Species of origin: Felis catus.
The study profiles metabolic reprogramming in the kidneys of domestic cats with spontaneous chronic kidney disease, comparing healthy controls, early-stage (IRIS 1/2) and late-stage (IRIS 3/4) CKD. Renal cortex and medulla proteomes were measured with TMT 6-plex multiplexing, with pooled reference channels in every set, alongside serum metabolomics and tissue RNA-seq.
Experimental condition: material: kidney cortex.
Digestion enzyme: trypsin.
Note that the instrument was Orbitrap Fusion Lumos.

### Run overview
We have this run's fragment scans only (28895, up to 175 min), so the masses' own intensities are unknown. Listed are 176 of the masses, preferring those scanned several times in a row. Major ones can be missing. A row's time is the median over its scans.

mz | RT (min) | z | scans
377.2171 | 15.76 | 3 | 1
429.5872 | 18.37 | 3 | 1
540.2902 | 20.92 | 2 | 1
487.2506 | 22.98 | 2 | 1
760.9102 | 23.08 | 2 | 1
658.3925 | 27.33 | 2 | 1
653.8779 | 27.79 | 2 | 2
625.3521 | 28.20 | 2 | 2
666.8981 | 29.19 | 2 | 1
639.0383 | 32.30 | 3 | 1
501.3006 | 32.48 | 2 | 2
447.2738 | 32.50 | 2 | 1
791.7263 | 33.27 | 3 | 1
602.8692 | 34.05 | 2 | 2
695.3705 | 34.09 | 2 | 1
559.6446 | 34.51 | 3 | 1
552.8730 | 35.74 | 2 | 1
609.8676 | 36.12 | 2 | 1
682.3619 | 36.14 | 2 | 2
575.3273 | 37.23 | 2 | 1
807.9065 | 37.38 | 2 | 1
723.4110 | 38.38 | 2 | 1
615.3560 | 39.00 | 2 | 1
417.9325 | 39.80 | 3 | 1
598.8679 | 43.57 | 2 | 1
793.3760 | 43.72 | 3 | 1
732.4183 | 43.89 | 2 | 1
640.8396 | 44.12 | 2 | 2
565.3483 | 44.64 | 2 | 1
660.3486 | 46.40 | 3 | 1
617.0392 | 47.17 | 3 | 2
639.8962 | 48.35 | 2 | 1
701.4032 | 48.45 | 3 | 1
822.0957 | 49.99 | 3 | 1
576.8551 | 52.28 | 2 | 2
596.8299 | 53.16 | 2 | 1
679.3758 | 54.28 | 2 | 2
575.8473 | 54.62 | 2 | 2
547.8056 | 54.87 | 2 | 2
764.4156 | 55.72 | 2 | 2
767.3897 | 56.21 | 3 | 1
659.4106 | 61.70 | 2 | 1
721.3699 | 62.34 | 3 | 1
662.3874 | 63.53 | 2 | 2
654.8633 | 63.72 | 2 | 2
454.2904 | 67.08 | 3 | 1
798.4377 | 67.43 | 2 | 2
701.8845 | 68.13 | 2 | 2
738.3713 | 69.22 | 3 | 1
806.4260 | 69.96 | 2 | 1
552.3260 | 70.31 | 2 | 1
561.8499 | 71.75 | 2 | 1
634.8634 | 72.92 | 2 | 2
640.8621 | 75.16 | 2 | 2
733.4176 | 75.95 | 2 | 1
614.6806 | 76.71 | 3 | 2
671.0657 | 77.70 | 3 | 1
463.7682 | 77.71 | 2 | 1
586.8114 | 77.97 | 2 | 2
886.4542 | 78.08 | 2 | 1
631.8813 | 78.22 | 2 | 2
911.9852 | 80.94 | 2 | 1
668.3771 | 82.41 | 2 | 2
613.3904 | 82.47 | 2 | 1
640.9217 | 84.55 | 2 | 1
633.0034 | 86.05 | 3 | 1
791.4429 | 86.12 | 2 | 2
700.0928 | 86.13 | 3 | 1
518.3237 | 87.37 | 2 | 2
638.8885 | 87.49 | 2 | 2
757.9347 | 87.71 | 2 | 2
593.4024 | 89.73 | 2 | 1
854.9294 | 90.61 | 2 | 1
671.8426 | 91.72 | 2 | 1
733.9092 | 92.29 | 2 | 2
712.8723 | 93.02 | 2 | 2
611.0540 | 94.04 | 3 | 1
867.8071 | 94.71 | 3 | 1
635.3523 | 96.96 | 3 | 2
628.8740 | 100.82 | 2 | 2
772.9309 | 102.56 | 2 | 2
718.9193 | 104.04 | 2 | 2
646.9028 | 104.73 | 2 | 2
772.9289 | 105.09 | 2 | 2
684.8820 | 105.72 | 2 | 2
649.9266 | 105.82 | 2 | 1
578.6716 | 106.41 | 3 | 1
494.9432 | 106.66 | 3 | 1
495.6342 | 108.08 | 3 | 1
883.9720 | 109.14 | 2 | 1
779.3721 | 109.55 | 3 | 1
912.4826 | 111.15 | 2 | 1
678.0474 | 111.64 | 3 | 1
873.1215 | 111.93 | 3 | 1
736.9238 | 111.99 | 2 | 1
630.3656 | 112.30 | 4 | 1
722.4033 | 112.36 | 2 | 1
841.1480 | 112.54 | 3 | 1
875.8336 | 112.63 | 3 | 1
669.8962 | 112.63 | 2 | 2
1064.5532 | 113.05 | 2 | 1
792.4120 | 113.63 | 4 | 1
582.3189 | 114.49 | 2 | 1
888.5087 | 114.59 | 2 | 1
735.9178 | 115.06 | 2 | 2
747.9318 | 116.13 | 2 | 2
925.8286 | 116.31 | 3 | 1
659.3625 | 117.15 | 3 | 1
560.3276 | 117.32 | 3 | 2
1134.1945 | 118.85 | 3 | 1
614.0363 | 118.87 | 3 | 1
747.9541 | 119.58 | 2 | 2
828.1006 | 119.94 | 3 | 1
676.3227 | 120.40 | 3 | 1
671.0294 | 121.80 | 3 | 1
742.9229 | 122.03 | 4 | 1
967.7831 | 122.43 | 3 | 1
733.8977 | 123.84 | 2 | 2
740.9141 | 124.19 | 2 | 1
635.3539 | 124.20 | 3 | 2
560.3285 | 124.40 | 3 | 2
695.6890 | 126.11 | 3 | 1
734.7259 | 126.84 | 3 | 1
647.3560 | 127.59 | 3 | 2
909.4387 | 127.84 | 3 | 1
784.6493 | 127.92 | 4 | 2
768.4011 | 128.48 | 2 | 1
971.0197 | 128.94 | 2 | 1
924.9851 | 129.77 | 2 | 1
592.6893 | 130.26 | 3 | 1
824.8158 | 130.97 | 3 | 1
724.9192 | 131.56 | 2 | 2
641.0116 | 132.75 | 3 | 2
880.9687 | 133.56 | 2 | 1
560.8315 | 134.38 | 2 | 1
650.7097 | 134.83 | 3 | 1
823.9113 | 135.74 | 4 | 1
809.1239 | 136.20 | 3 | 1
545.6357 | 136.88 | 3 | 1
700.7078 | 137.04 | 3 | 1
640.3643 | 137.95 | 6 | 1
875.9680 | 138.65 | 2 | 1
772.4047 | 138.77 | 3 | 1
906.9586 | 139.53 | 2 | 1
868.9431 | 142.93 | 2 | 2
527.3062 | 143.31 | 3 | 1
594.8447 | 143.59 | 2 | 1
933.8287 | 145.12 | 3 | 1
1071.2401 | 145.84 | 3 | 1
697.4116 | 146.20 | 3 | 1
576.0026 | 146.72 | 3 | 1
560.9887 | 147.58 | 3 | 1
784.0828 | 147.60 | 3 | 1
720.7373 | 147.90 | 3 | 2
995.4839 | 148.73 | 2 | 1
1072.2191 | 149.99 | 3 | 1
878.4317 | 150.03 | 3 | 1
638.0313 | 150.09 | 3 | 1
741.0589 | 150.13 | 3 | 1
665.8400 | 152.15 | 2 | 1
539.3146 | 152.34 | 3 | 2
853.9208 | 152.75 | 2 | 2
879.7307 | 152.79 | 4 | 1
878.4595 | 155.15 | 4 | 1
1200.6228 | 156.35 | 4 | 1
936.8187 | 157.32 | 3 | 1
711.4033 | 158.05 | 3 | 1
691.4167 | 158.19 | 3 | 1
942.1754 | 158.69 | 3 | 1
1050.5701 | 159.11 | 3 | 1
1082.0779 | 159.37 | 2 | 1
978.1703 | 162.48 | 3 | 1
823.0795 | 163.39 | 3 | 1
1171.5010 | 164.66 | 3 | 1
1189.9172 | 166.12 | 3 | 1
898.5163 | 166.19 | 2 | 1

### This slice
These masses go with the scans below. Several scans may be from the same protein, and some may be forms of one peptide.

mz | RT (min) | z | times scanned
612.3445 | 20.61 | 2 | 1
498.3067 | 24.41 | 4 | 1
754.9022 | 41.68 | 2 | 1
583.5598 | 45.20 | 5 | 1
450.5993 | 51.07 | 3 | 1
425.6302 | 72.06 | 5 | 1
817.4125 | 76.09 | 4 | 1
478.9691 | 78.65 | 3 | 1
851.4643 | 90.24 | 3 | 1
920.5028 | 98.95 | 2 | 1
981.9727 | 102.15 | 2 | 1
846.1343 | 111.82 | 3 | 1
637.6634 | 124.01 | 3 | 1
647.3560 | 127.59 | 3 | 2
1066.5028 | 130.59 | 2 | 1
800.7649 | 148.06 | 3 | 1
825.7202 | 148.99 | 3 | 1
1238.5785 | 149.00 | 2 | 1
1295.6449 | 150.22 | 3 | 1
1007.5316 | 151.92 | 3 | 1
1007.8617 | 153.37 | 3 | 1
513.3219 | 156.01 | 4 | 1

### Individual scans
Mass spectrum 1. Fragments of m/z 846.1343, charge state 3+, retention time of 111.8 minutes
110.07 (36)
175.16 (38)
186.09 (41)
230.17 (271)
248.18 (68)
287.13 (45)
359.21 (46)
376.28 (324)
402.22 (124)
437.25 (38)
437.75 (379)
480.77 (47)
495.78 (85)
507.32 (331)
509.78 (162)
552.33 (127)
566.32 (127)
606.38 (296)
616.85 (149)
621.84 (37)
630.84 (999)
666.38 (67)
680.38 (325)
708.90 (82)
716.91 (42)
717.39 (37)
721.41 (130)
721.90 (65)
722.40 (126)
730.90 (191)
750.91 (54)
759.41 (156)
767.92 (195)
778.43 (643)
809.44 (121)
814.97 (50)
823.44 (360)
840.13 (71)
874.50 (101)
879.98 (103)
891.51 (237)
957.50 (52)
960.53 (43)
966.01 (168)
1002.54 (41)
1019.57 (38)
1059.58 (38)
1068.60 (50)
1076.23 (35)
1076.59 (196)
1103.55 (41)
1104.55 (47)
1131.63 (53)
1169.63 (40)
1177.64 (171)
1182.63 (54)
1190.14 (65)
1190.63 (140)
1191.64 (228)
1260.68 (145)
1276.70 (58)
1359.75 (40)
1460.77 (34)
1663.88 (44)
Match: (+229.16)-GDK(+229.16)DGSLEVTGQLGDVMK(+229.16)
Match confidence: almost certain
Ions assigned: 186.09 -> internal-GQ; 230.17 -> whole tag; 287.13 -> internal-TGQ; 376.28 -> y1; 402.22 -> b2; 437.25 -> y6-H2O++; 437.75 -> b4++; 507.32 -> y2; 509.78 -> b6++; 566.32 -> b7++; 606.38 -> y3; 621.84 -> b8-H2O++; 630.84 -> b8++; 680.38 -> b9++; 721.41 -> y4; 721.90 -> b10-H2O++; 730.90 -> b10++; 759.41 -> b11++; 778.43 -> y5; 823.44 -> b12++; 840.13 -> precursor-H2O+++; 874.50 -> b4; 879.98 -> b13++; 891.51 -> y6; 957.50 -> b15-NH3++; 966.01 -> b15++; 1002.54 -> y7-NH3; 1019.57 -> y7; 1076.59 -> y8; 1131.63 -> b7; 1177.64 -> y9; 1260.68 -> b8; 1276.70 -> y10; 1359.75 -> b9

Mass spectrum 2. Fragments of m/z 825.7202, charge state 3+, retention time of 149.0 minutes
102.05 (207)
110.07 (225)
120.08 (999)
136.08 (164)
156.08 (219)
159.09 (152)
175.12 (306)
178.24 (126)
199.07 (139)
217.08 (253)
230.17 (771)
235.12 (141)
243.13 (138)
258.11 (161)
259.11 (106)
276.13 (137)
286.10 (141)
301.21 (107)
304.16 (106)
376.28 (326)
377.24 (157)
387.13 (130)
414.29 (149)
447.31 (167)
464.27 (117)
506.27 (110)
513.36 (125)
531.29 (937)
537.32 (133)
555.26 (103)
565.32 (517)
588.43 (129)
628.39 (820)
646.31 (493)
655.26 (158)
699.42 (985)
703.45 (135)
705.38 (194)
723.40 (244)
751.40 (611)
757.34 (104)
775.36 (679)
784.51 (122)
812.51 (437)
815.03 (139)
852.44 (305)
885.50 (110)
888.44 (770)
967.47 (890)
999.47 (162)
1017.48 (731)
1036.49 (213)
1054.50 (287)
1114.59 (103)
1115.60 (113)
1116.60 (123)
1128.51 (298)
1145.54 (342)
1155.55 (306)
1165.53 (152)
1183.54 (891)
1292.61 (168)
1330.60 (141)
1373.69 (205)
Match: (+229.16)-FSTWTDSEFQELEDGGLER
Match confidence: almost certain
Ions assigned: 102.05 -> imm. E; 120.08 -> imm. F; 159.09 -> imm. W; 175.12 -> y1; 199.07 -> internal-TD-H2O; 217.08 -> internal-TD; 230.17 -> whole tag; 243.13 -> internal-EL; 258.11 -> internal-QE; 276.13 -> internal-FQ; 304.16 -> y2; 377.24 -> b1; 464.27 -> b2; 531.29 -> y5; 537.32 -> a3; 565.32 -> b3; 646.31 -> y6; 723.40 -> a4; 751.40 -> b4; 757.34 -> y7-H2O; 775.36 -> y7; 852.44 -> b5; 888.44 -> y8; 967.47 -> b6; 999.47 -> y9-H2O; 1017.48 -> y9; 1036.49 -> b7-H2O; 1054.50 -> b7; 1128.51 -> y10-NH3; 1145.54 -> y10; 1155.55 -> a8; 1165.53 -> b8-H2O; 1183.54 -> b8; 1292.61 -> y11; 1330.60 -> b9

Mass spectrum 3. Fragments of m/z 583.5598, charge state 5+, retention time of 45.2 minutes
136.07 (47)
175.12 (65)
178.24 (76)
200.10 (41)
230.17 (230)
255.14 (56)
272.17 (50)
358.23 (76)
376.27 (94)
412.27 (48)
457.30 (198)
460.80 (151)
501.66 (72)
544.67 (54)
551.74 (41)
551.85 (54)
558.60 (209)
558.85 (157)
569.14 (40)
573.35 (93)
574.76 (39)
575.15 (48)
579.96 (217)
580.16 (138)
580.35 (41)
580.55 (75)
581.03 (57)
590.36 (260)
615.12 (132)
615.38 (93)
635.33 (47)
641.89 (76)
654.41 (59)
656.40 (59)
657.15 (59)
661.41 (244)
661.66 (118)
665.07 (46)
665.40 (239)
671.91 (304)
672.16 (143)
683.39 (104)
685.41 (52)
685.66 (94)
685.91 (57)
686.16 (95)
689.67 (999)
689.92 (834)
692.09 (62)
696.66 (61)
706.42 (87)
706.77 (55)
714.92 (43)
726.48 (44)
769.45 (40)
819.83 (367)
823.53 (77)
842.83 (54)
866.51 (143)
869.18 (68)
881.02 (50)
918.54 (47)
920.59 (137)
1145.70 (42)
Match: (+229.16)-GAVPELK(+229.16)EEK(+229.16)PQPPPK(+229.16)PR
Match confidence: almost certain
Ions assigned: 175.12 -> y1; 230.17 -> whole tag; 255.14 -> y2-NH3; 272.17 -> y2; 358.23 -> b2; 412.27 -> y5++; 457.30 -> b3; 460.80 -> y6++; 501.66 -> y9+++; 544.67 -> y10+++; 573.35 -> y8++; 579.96 -> precursor-H2O^5; 580.16 -> precursor-NH3^5; 580.35 -> precursor-NH3^5 M+1; 580.55 -> precursor-NH3^5 M+2; 590.36 -> b10+++; 641.89 -> b8++; 665.40 -> b12+++; 683.39 -> b5; 706.42 -> b9++; 706.77 -> y12+++; 726.48 -> y4; 819.83 -> y15+++; 823.53 -> y5; 881.02 -> y11++; 920.59 -> y6; 1145.70 -> y8

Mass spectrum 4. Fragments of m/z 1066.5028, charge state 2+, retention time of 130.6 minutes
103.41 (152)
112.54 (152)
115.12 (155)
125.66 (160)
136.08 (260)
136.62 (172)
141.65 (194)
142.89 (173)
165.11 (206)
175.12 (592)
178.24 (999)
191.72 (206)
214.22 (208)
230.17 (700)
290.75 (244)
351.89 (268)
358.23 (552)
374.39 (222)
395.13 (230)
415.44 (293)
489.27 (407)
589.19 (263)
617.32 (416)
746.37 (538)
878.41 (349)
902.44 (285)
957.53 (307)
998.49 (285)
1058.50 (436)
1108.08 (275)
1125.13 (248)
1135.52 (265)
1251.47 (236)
Match: (+229.16)-QMQEMQEFYAAELER
Match confidence: highly likely
Ions assigned: 136.08 -> imm. Y; 175.12 -> y1; 230.17 -> whole tag; 358.23 -> b1; 489.27 -> b2; 617.32 -> b3; 746.37 -> b4; 998.49 -> y8

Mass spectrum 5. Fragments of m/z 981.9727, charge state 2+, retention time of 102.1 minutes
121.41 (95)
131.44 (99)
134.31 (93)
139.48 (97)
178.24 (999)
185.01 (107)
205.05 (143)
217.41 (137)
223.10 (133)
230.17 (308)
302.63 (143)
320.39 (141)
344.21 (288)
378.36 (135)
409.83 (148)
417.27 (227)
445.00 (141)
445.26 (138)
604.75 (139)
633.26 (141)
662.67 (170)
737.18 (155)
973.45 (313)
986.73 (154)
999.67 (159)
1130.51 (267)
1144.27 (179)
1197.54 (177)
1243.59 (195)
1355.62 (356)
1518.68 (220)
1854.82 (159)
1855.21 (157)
Match: (+229.16)-NTYGTGC(+57.02)FLLC(+57.02)NTGR
Match confidence: highly likely
Ions assigned: 230.17 -> whole tag; 344.21 -> b1; 417.27 -> a2; 445.26 -> b2; 973.45 -> precursor-NH3++; 1130.51 -> b8; 1197.54 -> y10; 1243.59 -> b9; 1355.62 -> y12; 1518.68 -> y13

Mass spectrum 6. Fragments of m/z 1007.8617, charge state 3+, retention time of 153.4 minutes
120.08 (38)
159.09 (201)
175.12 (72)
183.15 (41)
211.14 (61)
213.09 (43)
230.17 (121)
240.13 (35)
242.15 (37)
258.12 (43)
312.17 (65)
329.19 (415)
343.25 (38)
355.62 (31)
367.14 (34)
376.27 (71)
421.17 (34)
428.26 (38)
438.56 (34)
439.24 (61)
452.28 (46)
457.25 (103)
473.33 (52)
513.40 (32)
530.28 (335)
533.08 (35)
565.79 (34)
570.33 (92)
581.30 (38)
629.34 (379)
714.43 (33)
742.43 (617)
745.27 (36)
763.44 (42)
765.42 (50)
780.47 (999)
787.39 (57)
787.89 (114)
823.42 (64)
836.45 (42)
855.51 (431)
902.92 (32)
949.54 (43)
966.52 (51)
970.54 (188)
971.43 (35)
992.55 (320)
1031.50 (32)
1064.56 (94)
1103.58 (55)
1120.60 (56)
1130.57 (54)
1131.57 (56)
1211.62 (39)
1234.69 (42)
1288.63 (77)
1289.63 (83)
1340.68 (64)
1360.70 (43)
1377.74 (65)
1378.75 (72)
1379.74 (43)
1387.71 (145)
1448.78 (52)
Match: (+229.16)-GGADVIIN(+0.98)C(+57.02)TGVWAGSLQPDPLLQPGR
Match confidence: about even
Ions assigned: 159.09 -> imm. W; 175.12 -> y1; 183.15 -> internal-PL-CO; 211.14 -> internal-PL; 213.09 -> internal-PD; 230.17 -> whole tag; 242.15 -> internal-LQ; 258.12 -> internal-WA; 312.17 -> y3-NH3; 329.19 -> y3; 439.24 -> y4-H2O; 452.28 -> internal-PLLQ; 457.25 -> y4; 530.28 -> b4; 570.33 -> y5; 629.34 -> b5; 714.43 -> a6; 742.43 -> b6; 763.44 -> y7-NH3; 780.47 -> y7; 855.51 -> b7; 970.54 -> b8; 992.55 -> y9; 1103.58 -> y10-NH3; 1120.60 -> y10; 1130.57 -> b9; 1131.57 -> y21-H2O++; 1288.63 -> b11; 1289.63 -> b11 M+1; 1360.70 -> y13-NH3; 1377.74 -> y13; 1378.75 -> y13 M+1; 1379.74 -> y13 M+2; 1387.71 -> b12; 1448.78 -> y14

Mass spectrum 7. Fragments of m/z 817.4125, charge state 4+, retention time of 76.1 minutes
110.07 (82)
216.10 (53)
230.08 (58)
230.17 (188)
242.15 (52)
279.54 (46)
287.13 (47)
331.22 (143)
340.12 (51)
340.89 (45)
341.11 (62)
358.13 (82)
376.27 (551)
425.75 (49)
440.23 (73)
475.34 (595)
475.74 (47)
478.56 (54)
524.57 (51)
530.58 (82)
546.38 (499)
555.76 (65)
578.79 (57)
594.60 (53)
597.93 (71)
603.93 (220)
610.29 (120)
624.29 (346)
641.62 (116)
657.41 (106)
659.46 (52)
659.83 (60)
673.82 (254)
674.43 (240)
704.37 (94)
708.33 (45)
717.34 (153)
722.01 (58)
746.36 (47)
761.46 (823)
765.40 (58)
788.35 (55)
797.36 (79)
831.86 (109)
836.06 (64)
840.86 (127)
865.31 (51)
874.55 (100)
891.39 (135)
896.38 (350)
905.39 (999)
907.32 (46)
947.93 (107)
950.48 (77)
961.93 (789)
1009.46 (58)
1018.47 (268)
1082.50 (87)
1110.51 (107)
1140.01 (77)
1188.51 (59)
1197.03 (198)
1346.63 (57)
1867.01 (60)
Match: (+229.16)-TPHAENAC(+57.02)HVSC(+57.02)SELLQDNISQAVK(+229.16)
Match confidence: almost certain
Ions assigned: 110.07 -> imm. H; 216.10 -> internal-SQ; 230.08 -> internal-DN; 230.17 -> whole tag; 242.15 -> internal-LQ; 287.13 -> internal-SQA; 331.22 -> b1; 358.13 -> internal-QDN; 376.27 -> y1; 440.23 -> b6++; 475.34 -> y2; 475.74 -> b7++; 478.56 -> b11+++; 546.38 -> y3; 555.76 -> b8++; 603.93 -> b14+++; 624.29 -> b9++; 641.62 -> b15+++; 657.41 -> y4-NH3; 673.82 -> b10++; 674.43 -> y4; 708.33 -> b11-H2O++; 717.34 -> b11++; 722.01 -> b17+++; 761.46 -> y5; 765.40 -> b5; 788.35 -> b12-H2O++; 797.36 -> b12++; 831.86 -> b13-H2O++; 836.06 -> b20+++; 840.86 -> b13++; 874.55 -> y6; 896.38 -> b14-H2O++; 905.39 -> b14++; 950.48 -> b7; 961.93 -> b15++; 1009.46 -> b16-H2O++; 1018.47 -> b16++; 1082.50 -> b17++; 1110.51 -> b8; 1140.01 -> b18++; 1188.51 -> b19-NH3++; 1197.03 -> b19++; 1346.63 -> b10

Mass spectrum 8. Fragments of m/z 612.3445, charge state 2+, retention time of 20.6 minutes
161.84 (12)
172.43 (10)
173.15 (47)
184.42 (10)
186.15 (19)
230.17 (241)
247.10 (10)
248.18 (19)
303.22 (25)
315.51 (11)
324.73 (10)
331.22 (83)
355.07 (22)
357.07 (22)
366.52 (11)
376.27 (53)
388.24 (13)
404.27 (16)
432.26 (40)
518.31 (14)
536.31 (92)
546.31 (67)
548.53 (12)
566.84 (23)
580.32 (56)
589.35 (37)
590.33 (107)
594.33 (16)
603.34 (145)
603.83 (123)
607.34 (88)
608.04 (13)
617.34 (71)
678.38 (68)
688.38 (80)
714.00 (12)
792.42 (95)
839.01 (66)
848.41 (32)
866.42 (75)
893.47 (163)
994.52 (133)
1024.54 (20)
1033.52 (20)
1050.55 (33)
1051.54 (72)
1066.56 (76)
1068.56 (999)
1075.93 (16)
Match: (+229.16)-TTNAAC(+57.02)K(+229.16)
Match confidence: almost certain
Ions assigned: 230.17 -> whole tag; 303.22 -> a1; 331.22 -> b1; 376.27 -> y1; 404.27 -> a2; 432.26 -> b2; 518.31 -> a3; 536.31 -> y2; 546.31 -> b3; 589.35 -> a4; 603.34 -> precursor-H2O++; 603.83 -> precursor-NH3++; 607.34 -> y3; 617.34 -> b4; 678.38 -> y4; 688.38 -> b5; 792.42 -> y5; 848.41 -> b6; 893.47 -> y6

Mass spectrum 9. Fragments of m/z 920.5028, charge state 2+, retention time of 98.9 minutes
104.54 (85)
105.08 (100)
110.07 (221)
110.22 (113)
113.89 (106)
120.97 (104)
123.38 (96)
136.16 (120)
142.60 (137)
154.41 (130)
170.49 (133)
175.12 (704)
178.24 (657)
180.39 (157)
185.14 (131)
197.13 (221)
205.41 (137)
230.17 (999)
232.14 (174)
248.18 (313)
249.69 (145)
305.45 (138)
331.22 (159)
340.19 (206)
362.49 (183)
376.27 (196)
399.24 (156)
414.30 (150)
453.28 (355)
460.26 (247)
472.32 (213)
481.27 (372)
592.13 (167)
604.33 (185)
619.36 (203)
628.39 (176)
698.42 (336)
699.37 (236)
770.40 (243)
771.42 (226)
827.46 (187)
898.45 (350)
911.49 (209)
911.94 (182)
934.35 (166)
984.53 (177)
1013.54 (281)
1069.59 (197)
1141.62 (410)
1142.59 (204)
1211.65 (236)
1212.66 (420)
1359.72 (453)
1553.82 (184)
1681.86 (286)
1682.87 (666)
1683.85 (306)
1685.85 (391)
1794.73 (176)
Match: (+229.16)-GGHFAALEEPELLAR via the M+1 peak
Match confidence: almost certain
Ions assigned: 110.07 -> imm. H; 175.12 -> y1; 230.17 -> whole tag; 340.19 -> internal-PEL; 453.28 -> a3; 472.32 -> y4; 481.27 -> b3; 698.42 -> y6; 699.37 -> b5; 770.40 -> b6; 771.42 -> b6 M+1; 827.46 -> y7; 911.49 -> precursor-NH3++; 1069.59 -> y9; 1141.62 -> b9; 1211.65 -> y11; 1212.66 -> y11 M+1

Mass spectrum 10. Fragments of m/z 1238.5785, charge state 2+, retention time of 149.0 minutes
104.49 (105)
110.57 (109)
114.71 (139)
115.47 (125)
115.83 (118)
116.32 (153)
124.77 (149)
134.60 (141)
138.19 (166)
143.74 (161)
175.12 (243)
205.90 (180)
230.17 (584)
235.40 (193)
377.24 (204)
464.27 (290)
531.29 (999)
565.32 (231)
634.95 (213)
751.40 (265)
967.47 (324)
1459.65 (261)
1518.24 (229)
Match: (+229.16)-FSTWTDSEFQELEDGGLER via the M+1 peak
Match confidence: highly likely
Ions assigned: 175.12 -> y1; 230.17 -> whole tag; 377.24 -> b1; 464.27 -> b2; 531.29 -> y5; 565.32 -> b3; 751.40 -> b4; 967.47 -> b6

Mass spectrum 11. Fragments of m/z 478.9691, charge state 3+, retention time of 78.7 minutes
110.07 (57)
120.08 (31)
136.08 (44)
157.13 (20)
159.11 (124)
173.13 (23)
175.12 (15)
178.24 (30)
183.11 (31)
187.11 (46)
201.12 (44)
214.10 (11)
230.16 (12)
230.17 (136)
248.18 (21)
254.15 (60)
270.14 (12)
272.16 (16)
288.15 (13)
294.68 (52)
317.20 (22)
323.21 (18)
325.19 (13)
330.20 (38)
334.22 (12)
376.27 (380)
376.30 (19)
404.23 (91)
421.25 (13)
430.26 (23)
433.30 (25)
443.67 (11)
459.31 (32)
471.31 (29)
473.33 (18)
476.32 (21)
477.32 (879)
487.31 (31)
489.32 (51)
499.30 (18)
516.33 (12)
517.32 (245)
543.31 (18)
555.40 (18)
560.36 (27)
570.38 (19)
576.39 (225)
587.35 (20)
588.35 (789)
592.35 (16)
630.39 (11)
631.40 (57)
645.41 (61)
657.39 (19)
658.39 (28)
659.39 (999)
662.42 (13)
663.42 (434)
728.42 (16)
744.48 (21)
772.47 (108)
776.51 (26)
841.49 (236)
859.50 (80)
Match: (+229.16)-SSIAAISVTK(+229.16)
Match confidence: almost certain
Ions assigned: 159.11 -> internal-SV-CO; 173.13 -> internal-SI-CO; 183.11 -> internal-SI-H2O; 187.11 -> internal-SV; 201.12 -> internal-SI; 230.16 -> y2-H2O++; 230.17 -> whole tag; 254.15 -> internal-SIA-H2O; 270.14 -> internal-SVT-H2O; 272.16 -> internal-SIA; 288.15 -> internal-SVT; 317.20 -> b1; 323.21 -> y4-H2O++; 376.27 -> y1; 404.23 -> b2; 459.31 -> y2-H2O; 477.32 -> y2; 489.32 -> a3; 499.30 -> b3-H2O; 516.33 -> y8++; 517.32 -> b3; 560.36 -> a4; 576.39 -> y3; 588.35 -> b4; 631.40 -> a5; 645.41 -> y4-H2O; 659.39 -> b5; 663.42 -> y4; 744.48 -> a6; 772.47 -> b6; 776.51 -> y5; 841.49 -> b7-H2O; 859.50 -> b7

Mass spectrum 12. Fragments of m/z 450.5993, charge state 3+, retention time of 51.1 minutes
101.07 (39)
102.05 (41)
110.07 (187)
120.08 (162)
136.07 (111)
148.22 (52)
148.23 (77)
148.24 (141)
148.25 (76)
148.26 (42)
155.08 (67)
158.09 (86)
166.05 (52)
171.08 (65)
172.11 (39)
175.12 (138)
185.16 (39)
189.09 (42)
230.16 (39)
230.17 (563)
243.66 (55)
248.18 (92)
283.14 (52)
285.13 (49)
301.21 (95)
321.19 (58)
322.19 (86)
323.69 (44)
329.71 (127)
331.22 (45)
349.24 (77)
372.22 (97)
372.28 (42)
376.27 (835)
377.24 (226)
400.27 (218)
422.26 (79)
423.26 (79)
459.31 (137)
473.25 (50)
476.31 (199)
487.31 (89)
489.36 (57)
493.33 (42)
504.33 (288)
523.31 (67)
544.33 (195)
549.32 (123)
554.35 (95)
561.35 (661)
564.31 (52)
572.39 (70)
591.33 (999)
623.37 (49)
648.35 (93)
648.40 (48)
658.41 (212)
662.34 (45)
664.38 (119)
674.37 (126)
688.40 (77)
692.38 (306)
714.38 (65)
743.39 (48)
Match: (+229.16)-FVDTPGQK(+229.16)
Match confidence: almost certain
Ions assigned: 101.07 -> imm. Q; 120.08 -> imm. F; 155.08 -> internal-PG; 230.17 -> whole tag; 283.14 -> internal-PGQ; 321.19 -> y4-NH3++; 329.71 -> y4++; 349.24 -> a1; 376.27 -> y1; 377.24 -> b1; 476.31 -> b2; 487.31 -> y2-NH3; 504.33 -> y2; 544.33 -> y3-NH3; 561.35 -> y3; 591.33 -> b3; 658.41 -> y4; 664.38 -> a4; 674.37 -> b4-H2O; 692.38 -> b4

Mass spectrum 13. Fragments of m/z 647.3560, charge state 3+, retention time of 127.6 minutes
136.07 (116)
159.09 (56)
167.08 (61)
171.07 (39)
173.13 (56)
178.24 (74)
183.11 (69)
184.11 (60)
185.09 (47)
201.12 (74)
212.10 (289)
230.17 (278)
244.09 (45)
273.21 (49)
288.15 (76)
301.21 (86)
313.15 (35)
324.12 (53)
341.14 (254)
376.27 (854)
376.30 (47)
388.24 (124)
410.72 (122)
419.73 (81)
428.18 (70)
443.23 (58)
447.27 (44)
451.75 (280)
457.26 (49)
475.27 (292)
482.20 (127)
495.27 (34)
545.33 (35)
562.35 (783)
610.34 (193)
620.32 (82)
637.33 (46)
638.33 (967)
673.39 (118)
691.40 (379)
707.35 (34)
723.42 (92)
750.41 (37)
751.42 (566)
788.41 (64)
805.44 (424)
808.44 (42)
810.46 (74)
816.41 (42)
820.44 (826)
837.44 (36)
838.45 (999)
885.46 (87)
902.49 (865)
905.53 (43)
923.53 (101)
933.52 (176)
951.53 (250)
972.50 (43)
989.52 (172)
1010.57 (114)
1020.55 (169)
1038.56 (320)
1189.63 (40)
Match: (+229.16)-ASSYLSLSPNEWK(+229.16)
Match confidence: almost certain
Ions assigned: 136.07 -> imm. Y; 159.09 -> imm. W; 167.08 -> internal-SP-H2O; 173.13 -> internal-LS-CO; 183.11 -> internal-LS-H2O; 184.11 -> internal-PN-CO; 185.09 -> internal-SP; 201.12 -> internal-LS; 212.10 -> internal-PN; 230.17 -> whole tag; 244.09 -> internal-NE; 273.21 -> a1; 288.15 -> internal-SLS; 301.21 -> b1; 341.14 -> internal-PNE; 376.27 -> y1; 388.24 -> b2; 428.18 -> internal-SPNE; 443.23 -> y5-NH3++; 447.27 -> a3; 451.75 -> y5++; 457.26 -> b3-H2O; 475.27 -> b3; 495.27 -> y6++; 545.33 -> y2-NH3; 562.35 -> y2; 610.34 -> a4; 620.32 -> b4-H2O; 638.33 -> b4; 673.39 -> y3-H2O; 691.40 -> y3; 723.42 -> a5; 751.42 -> b5; 788.41 -> y4-NH3; 805.44 -> y4; 810.46 -> a6; 838.45 -> b6; 885.46 -> y5-NH3; 902.49 -> y5; 923.53 -> a7; 933.52 -> b7-H2O; 951.53 -> b7; 972.50 -> y6-NH3; 989.52 -> y6; 1010.57 -> a8; 1020.55 -> b8-H2O; 1038.56 -> b8; 1189.63 -> y8

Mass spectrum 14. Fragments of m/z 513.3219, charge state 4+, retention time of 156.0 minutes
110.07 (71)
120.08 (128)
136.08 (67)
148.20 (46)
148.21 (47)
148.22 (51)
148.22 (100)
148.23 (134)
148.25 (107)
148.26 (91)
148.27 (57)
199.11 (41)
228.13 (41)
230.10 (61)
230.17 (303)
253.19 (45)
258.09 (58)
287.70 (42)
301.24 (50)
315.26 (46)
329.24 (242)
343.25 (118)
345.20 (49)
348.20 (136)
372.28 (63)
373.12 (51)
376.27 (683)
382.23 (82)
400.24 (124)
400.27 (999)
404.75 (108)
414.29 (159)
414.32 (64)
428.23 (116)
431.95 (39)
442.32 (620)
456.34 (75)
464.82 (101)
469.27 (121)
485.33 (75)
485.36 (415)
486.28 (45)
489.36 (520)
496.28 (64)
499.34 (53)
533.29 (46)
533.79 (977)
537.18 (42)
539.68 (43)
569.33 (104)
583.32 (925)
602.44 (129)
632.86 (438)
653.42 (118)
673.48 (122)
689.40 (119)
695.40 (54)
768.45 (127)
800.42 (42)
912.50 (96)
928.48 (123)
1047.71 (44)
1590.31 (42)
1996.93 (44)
Match: (+229.16)-ALSGHLEEVVLALLK(+229.16)
Match confidence: almost certain
Ions assigned: 110.07 -> imm. H; 230.17 -> whole tag; 348.20 -> b5++; 376.27 -> y1; 404.75 -> b6++; 414.29 -> b2; 469.27 -> b7++; 489.36 -> y2; 533.79 -> b8++; 583.32 -> b9++; 602.44 -> y3; 632.86 -> b10++; 673.48 -> y4; 689.40 -> b11++; 695.40 -> b5

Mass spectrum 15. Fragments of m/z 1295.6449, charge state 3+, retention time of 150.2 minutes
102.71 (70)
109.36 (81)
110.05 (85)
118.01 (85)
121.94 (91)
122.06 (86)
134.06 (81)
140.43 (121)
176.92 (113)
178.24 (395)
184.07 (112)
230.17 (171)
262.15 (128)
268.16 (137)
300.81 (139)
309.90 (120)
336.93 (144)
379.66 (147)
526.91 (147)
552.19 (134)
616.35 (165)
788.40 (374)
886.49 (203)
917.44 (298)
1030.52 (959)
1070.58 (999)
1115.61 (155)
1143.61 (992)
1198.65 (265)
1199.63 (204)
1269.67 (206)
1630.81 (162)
Match: (+229.16)-EGSLGDELLPLGYAEPEQQEGSSAGAPSPTLELASR
Match confidence: highly likely
Ions assigned: 230.17 -> whole tag; 262.15 -> y2; 268.16 -> internal-PLG; 616.35 -> b4; 788.40 -> b6; 886.49 -> y8; 917.44 -> b7; 1030.52 -> b8; 1070.58 -> y10; 1115.61 -> a9; 1143.61 -> b9; 1269.67 -> y13

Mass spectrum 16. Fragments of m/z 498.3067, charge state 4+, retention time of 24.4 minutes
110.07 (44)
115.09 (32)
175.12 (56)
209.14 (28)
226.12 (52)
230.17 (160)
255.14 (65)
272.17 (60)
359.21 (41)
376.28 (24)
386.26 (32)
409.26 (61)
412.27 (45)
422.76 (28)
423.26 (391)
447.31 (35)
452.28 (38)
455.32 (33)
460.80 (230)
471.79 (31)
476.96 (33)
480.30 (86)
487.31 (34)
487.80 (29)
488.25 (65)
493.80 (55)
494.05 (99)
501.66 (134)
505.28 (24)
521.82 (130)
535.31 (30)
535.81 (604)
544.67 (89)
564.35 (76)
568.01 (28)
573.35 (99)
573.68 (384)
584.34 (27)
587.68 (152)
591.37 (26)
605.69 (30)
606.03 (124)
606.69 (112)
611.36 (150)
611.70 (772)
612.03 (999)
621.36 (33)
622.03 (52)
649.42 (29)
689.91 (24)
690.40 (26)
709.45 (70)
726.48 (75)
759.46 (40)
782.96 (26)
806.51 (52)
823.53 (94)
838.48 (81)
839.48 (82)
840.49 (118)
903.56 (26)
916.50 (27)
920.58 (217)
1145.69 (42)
Relative to scan 3, the neutral mass is about 923.56 Da lighter. The peaks in common include scan 3's y5, y5++, y6, y6++, y8, y8++, y9+++ and y10+++.
Match: (+229.16)-EEK(+229.16)PQPPPK(+229.16)PR
Match confidence: almost certain
Ions assigned: 175.12 -> y1; 226.12 -> internal-PQ; 230.17 -> whole tag; 255.14 -> y2-NH3; 272.17 -> y2; 359.21 -> b1; 412.27 -> y5++; 423.26 -> b3++; 452.28 -> y6-NH3++; 455.32 -> internal-K(+229.16)P; 460.80 -> y6++; 471.79 -> b4++; 487.31 -> internal-EK(+229.16); 488.25 -> b2; 493.80 -> precursor-H2O++++; 494.05 -> precursor-NH3++++; 501.66 -> y9+++; 535.81 -> b5++; 544.67 -> y10+++; 573.35 -> y8++; 573.68 -> b9+++; 584.34 -> b6++; 649.42 -> internal-PPPK(+229.16); 709.45 -> y4-NH3; 726.48 -> y4; 806.51 -> y5-NH3; 823.53 -> y5; 903.56 -> y6-NH3; 920.58 -> y6; 1145.69 -> y8

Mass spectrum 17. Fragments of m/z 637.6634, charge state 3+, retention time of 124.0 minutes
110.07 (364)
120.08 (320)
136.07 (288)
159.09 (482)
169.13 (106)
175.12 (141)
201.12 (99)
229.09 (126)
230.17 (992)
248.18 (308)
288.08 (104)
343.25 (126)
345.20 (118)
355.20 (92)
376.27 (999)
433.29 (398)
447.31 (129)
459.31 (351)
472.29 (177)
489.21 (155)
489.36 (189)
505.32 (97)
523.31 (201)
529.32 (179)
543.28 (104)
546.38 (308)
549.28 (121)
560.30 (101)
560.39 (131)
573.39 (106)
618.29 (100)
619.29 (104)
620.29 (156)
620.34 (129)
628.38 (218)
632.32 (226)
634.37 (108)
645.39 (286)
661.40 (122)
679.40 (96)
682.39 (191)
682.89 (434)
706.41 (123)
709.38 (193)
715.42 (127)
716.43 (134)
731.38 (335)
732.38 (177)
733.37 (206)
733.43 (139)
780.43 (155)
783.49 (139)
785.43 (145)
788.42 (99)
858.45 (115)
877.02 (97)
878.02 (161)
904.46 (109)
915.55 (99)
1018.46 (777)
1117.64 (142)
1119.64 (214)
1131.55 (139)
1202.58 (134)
Match: (+229.16)-IEC(+57.02)VGDDIAWM(+15.99)K(+229.16)
Match confidence: almost certain
Ions assigned: 159.09 -> imm. W; 230.17 -> whole tag; 288.08 -> internal-GDD; 343.25 -> b1; 355.20 -> y3++; 376.27 -> y1; 459.31 -> y2-CH4SO; 472.29 -> b2; 523.31 -> y2; 632.32 -> b3; 645.39 -> y3-CH4SO; 709.38 -> y3; 716.43 -> y4-CH4SO; 731.38 -> b4; 732.38 -> b4 M+1; 780.43 -> y4; 788.42 -> b5; 1018.46 -> b7; 1131.55 -> b8; 1202.58 -> b9

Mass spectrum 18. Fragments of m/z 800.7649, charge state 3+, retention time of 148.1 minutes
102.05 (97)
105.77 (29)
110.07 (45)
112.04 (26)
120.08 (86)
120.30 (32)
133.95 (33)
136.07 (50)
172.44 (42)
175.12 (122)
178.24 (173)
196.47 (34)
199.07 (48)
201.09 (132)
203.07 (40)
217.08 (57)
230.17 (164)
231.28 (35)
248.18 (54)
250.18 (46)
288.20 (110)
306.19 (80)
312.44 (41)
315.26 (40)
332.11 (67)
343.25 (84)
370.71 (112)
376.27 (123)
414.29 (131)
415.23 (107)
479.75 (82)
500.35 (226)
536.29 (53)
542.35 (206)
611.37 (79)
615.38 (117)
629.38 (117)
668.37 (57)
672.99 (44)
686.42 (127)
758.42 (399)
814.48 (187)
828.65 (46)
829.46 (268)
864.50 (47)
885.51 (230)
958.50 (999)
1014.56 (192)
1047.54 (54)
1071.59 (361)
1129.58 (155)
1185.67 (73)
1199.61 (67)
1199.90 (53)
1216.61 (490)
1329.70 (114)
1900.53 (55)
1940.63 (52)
Match: (+229.16)-IAQSEAELISDEAQADLVLR
Match confidence: almost certain
Ions assigned: 102.05 -> imm. E; 175.12 -> y1; 199.07 -> internal-SE-H2O; 201.09 -> internal-EA; 203.07 -> internal-SD; 217.08 -> internal-SE; 230.17 -> whole tag; 288.20 -> y2; 315.26 -> a1; 332.11 -> internal-SDE; 343.25 -> b1; 414.29 -> b2; 500.35 -> y4; 542.35 -> b3; 611.37 -> b4-H2O; 615.38 -> y5; 629.38 -> b4; 686.42 -> y6; 758.42 -> b5; 814.48 -> y7; 829.46 -> b6; 885.51 -> y8; 958.50 -> b7; 1014.56 -> y9; 1071.59 -> b8; 1129.58 -> y10; 1216.61 -> y11; 1329.70 -> y12

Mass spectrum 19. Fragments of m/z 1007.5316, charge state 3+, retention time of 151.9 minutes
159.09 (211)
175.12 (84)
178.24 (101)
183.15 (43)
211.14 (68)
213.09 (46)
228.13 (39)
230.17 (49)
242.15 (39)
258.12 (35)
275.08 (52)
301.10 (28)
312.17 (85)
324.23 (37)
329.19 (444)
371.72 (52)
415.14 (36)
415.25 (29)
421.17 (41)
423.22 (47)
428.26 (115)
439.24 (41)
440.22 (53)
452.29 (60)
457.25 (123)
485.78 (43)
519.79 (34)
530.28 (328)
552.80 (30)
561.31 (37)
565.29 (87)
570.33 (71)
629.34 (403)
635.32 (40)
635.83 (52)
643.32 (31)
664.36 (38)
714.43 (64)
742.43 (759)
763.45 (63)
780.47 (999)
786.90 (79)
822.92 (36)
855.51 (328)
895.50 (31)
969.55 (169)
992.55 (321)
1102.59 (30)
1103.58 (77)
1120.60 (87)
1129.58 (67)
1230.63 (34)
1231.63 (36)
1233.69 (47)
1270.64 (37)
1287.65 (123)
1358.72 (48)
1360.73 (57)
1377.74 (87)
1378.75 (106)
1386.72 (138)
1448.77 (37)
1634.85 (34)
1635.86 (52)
Match: (+229.16)-GGADVIINC(+57.02)TGVWAGSLQPDPLLQPGR
Match confidence: almost certain
Ions assigned: 159.09 -> imm. W; 175.12 -> y1; 183.15 -> internal-PL-CO; 211.14 -> internal-PL; 213.09 -> internal-PD; 228.13 -> internal-IN; 230.17 -> whole tag; 242.15 -> internal-LQ; 258.12 -> internal-WA; 275.08 -> internal-NC(+57.02); 312.17 -> y3-NH3; 324.23 -> internal-PLL; 329.19 -> y3; 415.25 -> b3; 423.22 -> internal-PDPL; 439.24 -> y4-H2O; 440.22 -> y4-NH3; 452.29 -> internal-PLLQ; 457.25 -> y4; 530.28 -> b4; 570.33 -> y5; 629.34 -> b5; 664.36 -> internal-PDPLLQ; 714.43 -> a6; 742.43 -> b6; 763.45 -> y7-NH3; 780.47 -> y7; 855.51 -> b7; 895.50 -> y8; 969.55 -> b8; 992.55 -> y9; 1102.59 -> y10-H2O; 1103.58 -> y10-NH3; 1120.60 -> y10; 1129.58 -> b9; 1230.63 -> b10; 1231.63 -> b10 M+1; 1233.69 -> y11; 1287.65 -> b11; 1358.72 -> a12; 1360.73 -> y13-NH3; 1377.74 -> y13; 1378.75 -> y13 M+1; 1386.72 -> b12; 1448.77 -> y14; 1634.85 -> y15; 1635.86 -> y15 M+1

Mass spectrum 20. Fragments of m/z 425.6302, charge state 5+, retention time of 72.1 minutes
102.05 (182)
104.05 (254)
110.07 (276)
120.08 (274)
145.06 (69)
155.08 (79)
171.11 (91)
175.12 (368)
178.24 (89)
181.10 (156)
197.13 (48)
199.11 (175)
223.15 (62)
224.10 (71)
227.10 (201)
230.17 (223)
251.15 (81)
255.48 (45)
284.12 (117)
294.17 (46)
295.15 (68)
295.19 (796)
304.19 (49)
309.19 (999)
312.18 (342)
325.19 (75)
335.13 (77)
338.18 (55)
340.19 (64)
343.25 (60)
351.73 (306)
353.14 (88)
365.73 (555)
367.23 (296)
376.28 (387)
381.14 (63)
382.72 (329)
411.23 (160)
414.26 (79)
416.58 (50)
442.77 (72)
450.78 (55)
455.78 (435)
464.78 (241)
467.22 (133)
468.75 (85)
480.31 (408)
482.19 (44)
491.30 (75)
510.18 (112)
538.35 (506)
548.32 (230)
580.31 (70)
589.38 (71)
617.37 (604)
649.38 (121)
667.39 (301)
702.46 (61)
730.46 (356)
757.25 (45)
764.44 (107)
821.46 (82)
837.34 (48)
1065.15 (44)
Match: (+229.16)-HLHIPTMEN(+0.98)GPELIHR
Match confidence: about even
Ions assigned: 102.05 -> imm. E; 104.05 -> imm. M; 110.07 -> imm. H; 155.08 -> internal-GP; 171.11 -> internal-PT-CO; 175.12 -> y1; 181.10 -> internal-PT-H2O; 199.11 -> internal-PT; 223.15 -> internal-LH-CO; 227.10 -> internal-PE; 230.17 -> whole tag; 251.15 -> internal-LH; 255.48 -> y6+++; 284.12 -> internal-GPE; 294.17 -> y2-H2O; 295.15 -> y2-NH3; 309.19 -> b3++; 312.18 -> y2; 325.19 -> y5-H2O++; 340.19 -> internal-PEL; 365.73 -> b4++; 367.23 -> b1; 382.72 -> y6++; 411.23 -> y7++; 414.26 -> b5++; 455.78 -> b6-H2O++; 464.78 -> b6++; 468.75 -> y8++; 480.31 -> b2; 538.35 -> y4; 589.38 -> a3; 617.37 -> b3; 649.38 -> y5-H2O; 667.39 -> y5; 702.46 -> a4; 730.46 -> b4; 764.44 -> y6; 821.46 -> y7

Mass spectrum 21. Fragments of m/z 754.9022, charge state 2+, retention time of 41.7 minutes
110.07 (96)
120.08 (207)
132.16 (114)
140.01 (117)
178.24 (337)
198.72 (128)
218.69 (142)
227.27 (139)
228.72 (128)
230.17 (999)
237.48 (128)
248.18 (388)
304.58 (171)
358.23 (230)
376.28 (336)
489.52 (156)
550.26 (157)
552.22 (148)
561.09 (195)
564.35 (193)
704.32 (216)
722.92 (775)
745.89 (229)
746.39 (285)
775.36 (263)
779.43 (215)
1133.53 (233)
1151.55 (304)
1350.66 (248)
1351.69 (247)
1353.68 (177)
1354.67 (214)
Match: (+229.16)-QGC(+57.02)EALMNK(+229.16)
Match confidence: almost certain
Ions assigned: 230.17 -> whole tag; 358.23 -> b1; 376.28 -> y1; 704.32 -> b4; 745.89 -> precursor-H2O++; 746.39 -> precursor-NH3++; 775.36 -> b5; 1133.53 -> b8; 1151.55 -> y8

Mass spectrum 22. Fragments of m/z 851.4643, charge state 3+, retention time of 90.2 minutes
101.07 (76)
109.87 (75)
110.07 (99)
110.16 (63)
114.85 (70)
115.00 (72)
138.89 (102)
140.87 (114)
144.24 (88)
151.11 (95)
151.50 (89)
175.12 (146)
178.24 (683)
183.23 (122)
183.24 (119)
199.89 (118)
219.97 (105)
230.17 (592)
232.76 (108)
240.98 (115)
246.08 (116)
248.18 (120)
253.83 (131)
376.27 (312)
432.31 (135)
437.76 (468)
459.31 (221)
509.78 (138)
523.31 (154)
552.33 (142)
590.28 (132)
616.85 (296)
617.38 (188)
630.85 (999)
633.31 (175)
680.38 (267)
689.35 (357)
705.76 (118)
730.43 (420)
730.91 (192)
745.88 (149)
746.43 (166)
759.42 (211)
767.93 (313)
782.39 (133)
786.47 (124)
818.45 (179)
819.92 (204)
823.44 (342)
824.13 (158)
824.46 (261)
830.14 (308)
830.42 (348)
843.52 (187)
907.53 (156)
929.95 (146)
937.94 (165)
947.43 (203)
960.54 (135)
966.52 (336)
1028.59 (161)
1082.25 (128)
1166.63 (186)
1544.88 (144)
Relative to scan 1, the neutral mass is about 15.99 Da heavier. Shared peaks include scan 1's b4++, b6++, b8++, b9++, b10++, b11++, b12++ and y1. Moved by the same mass: scan 1's y2 to 523.31.
Match: (+229.16)-GDK(+229.16)DGSLEVTGQLGDVM(+15.99)K(+229.16)
Match confidence: almost certain
Ions assigned: 101.07 -> imm. Q; 230.17 -> whole tag; 376.27 -> y1; 437.76 -> b4++; 459.31 -> y2-CH4SO; 509.78 -> b6++; 523.31 -> y2; 630.85 -> b8++; 680.38 -> b9++; 730.43 -> y5-CH4SO; 730.91 -> b10++; 759.42 -> b11++; 767.93 -> y12++; 823.44 -> b12++; 830.14 -> precursor-CH4SO+++; 843.52 -> y6-CH4SO; 907.53 -> y6; 1028.59 -> y8-CH4SO

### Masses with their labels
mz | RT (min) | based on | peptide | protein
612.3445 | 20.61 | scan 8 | (+229.16)-TTNAAC(+57.02)K(+229.16) | GSTK1
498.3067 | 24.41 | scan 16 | (+229.16)-EEK(+229.16)PQPPPK(+229.16)PR | HSDL2
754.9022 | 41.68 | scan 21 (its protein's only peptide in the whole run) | (+229.16)-QGC(+57.02)EALMNK(+229.16) | FZD1 (rests on one peptide)
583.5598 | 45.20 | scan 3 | (+229.16)-GAVPELK(+229.16)EEK(+229.16)PQPPPK(+229.16)PR | HSDL2
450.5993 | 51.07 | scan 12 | (+229.16)-FVDTPGQK(+229.16) | SSB
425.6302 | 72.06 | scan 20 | (+229.16)-HLHIPTMEN(+0.98)GPELIHR (only a guess) | BCAT2, if the peptide is right
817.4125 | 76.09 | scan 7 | (+229.16)-TPHAENAC(+57.02)HVSC(+57.02)SELLQDNISQAVK(+229.16) | lysozyme (A9NJ73)
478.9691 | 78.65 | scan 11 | (+229.16)-SSIAAISVTK(+229.16) | AIG1-type G domain-containing protein (A0ABI8AAE0)
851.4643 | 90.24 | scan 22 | (+229.16)-GDK(+229.16)DGSLEVTGQLGDVM(+15.99)K(+229.16) | LONP1
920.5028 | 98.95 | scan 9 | (+229.16)-GGHFAALEEPELLAR via the M+1 peak | EPHX1
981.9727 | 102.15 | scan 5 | (+229.16)-NTYGTGC(+57.02)FLLC(+57.02)NTGR | glycerol kinase (A0ABI7YSC8)
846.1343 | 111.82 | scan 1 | (+229.16)-GDK(+229.16)DGSLEVTGQLGDVMK(+229.16) | LONP1
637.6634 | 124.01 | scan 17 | (+229.16)-IEC(+57.02)VGDDIAWM(+15.99)K(+229.16) | PCK1
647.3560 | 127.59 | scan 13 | (+229.16)-ASSYLSLSPNEWK(+229.16) | IgG lambda chain constant region (A0A291NH60)
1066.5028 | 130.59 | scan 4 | (+229.16)-QMQEMQEFYAAELER | AIG1-type G domain-containing protein (A0ABI8AAE0)
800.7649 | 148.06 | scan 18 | (+229.16)-IAQSEAELISDEAQADLVLR | MYO6
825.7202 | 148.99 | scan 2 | (+229.16)-FSTWTDSEFQELEDGGLER | EPHX1
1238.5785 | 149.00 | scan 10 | (+229.16)-FSTWTDSEFQELEDGGLER via the M+1 peak | EPHX1
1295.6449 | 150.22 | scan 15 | (+229.16)-EGSLGDELLPLGYAEPEQQEGSSAGAPSPTLELASR | KCTD12
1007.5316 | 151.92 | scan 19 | (+229.16)-GGADVIINC(+57.02)TGVWAGSLQPDPLLQPGR | DAO
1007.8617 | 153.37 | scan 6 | (+229.16)-GGADVIIN(+0.98)C(+57.02)TGVWAGSLQPDPLLQPGR (only a guess) | DAO, if the peptide is right
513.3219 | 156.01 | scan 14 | (+229.16)-ALSGHLEEVVLALLK(+229.16) | ANXA1

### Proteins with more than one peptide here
- Scans 2, 9 and 10: 2 peptides of Epoxide hydrolase N-terminal domain-containing protein (EPHX1, A0ABI7WRD4). These scans cover residues 604-622 and 701-715 of its 727 residues.
- Scans 3 and 16: 2 peptides of Hydroxysteroid dehydrogenase-like protein 2 (HSDL2, A0ABI7WY11). These scans cover residues 289-306 of its 418 residues.
- Scans 4 and 11: 2 peptides of AIG1-type G domain-containing protein (A0ABI8AAE0). These scans cover residues 178-187 and 356-370 of its 447 residues.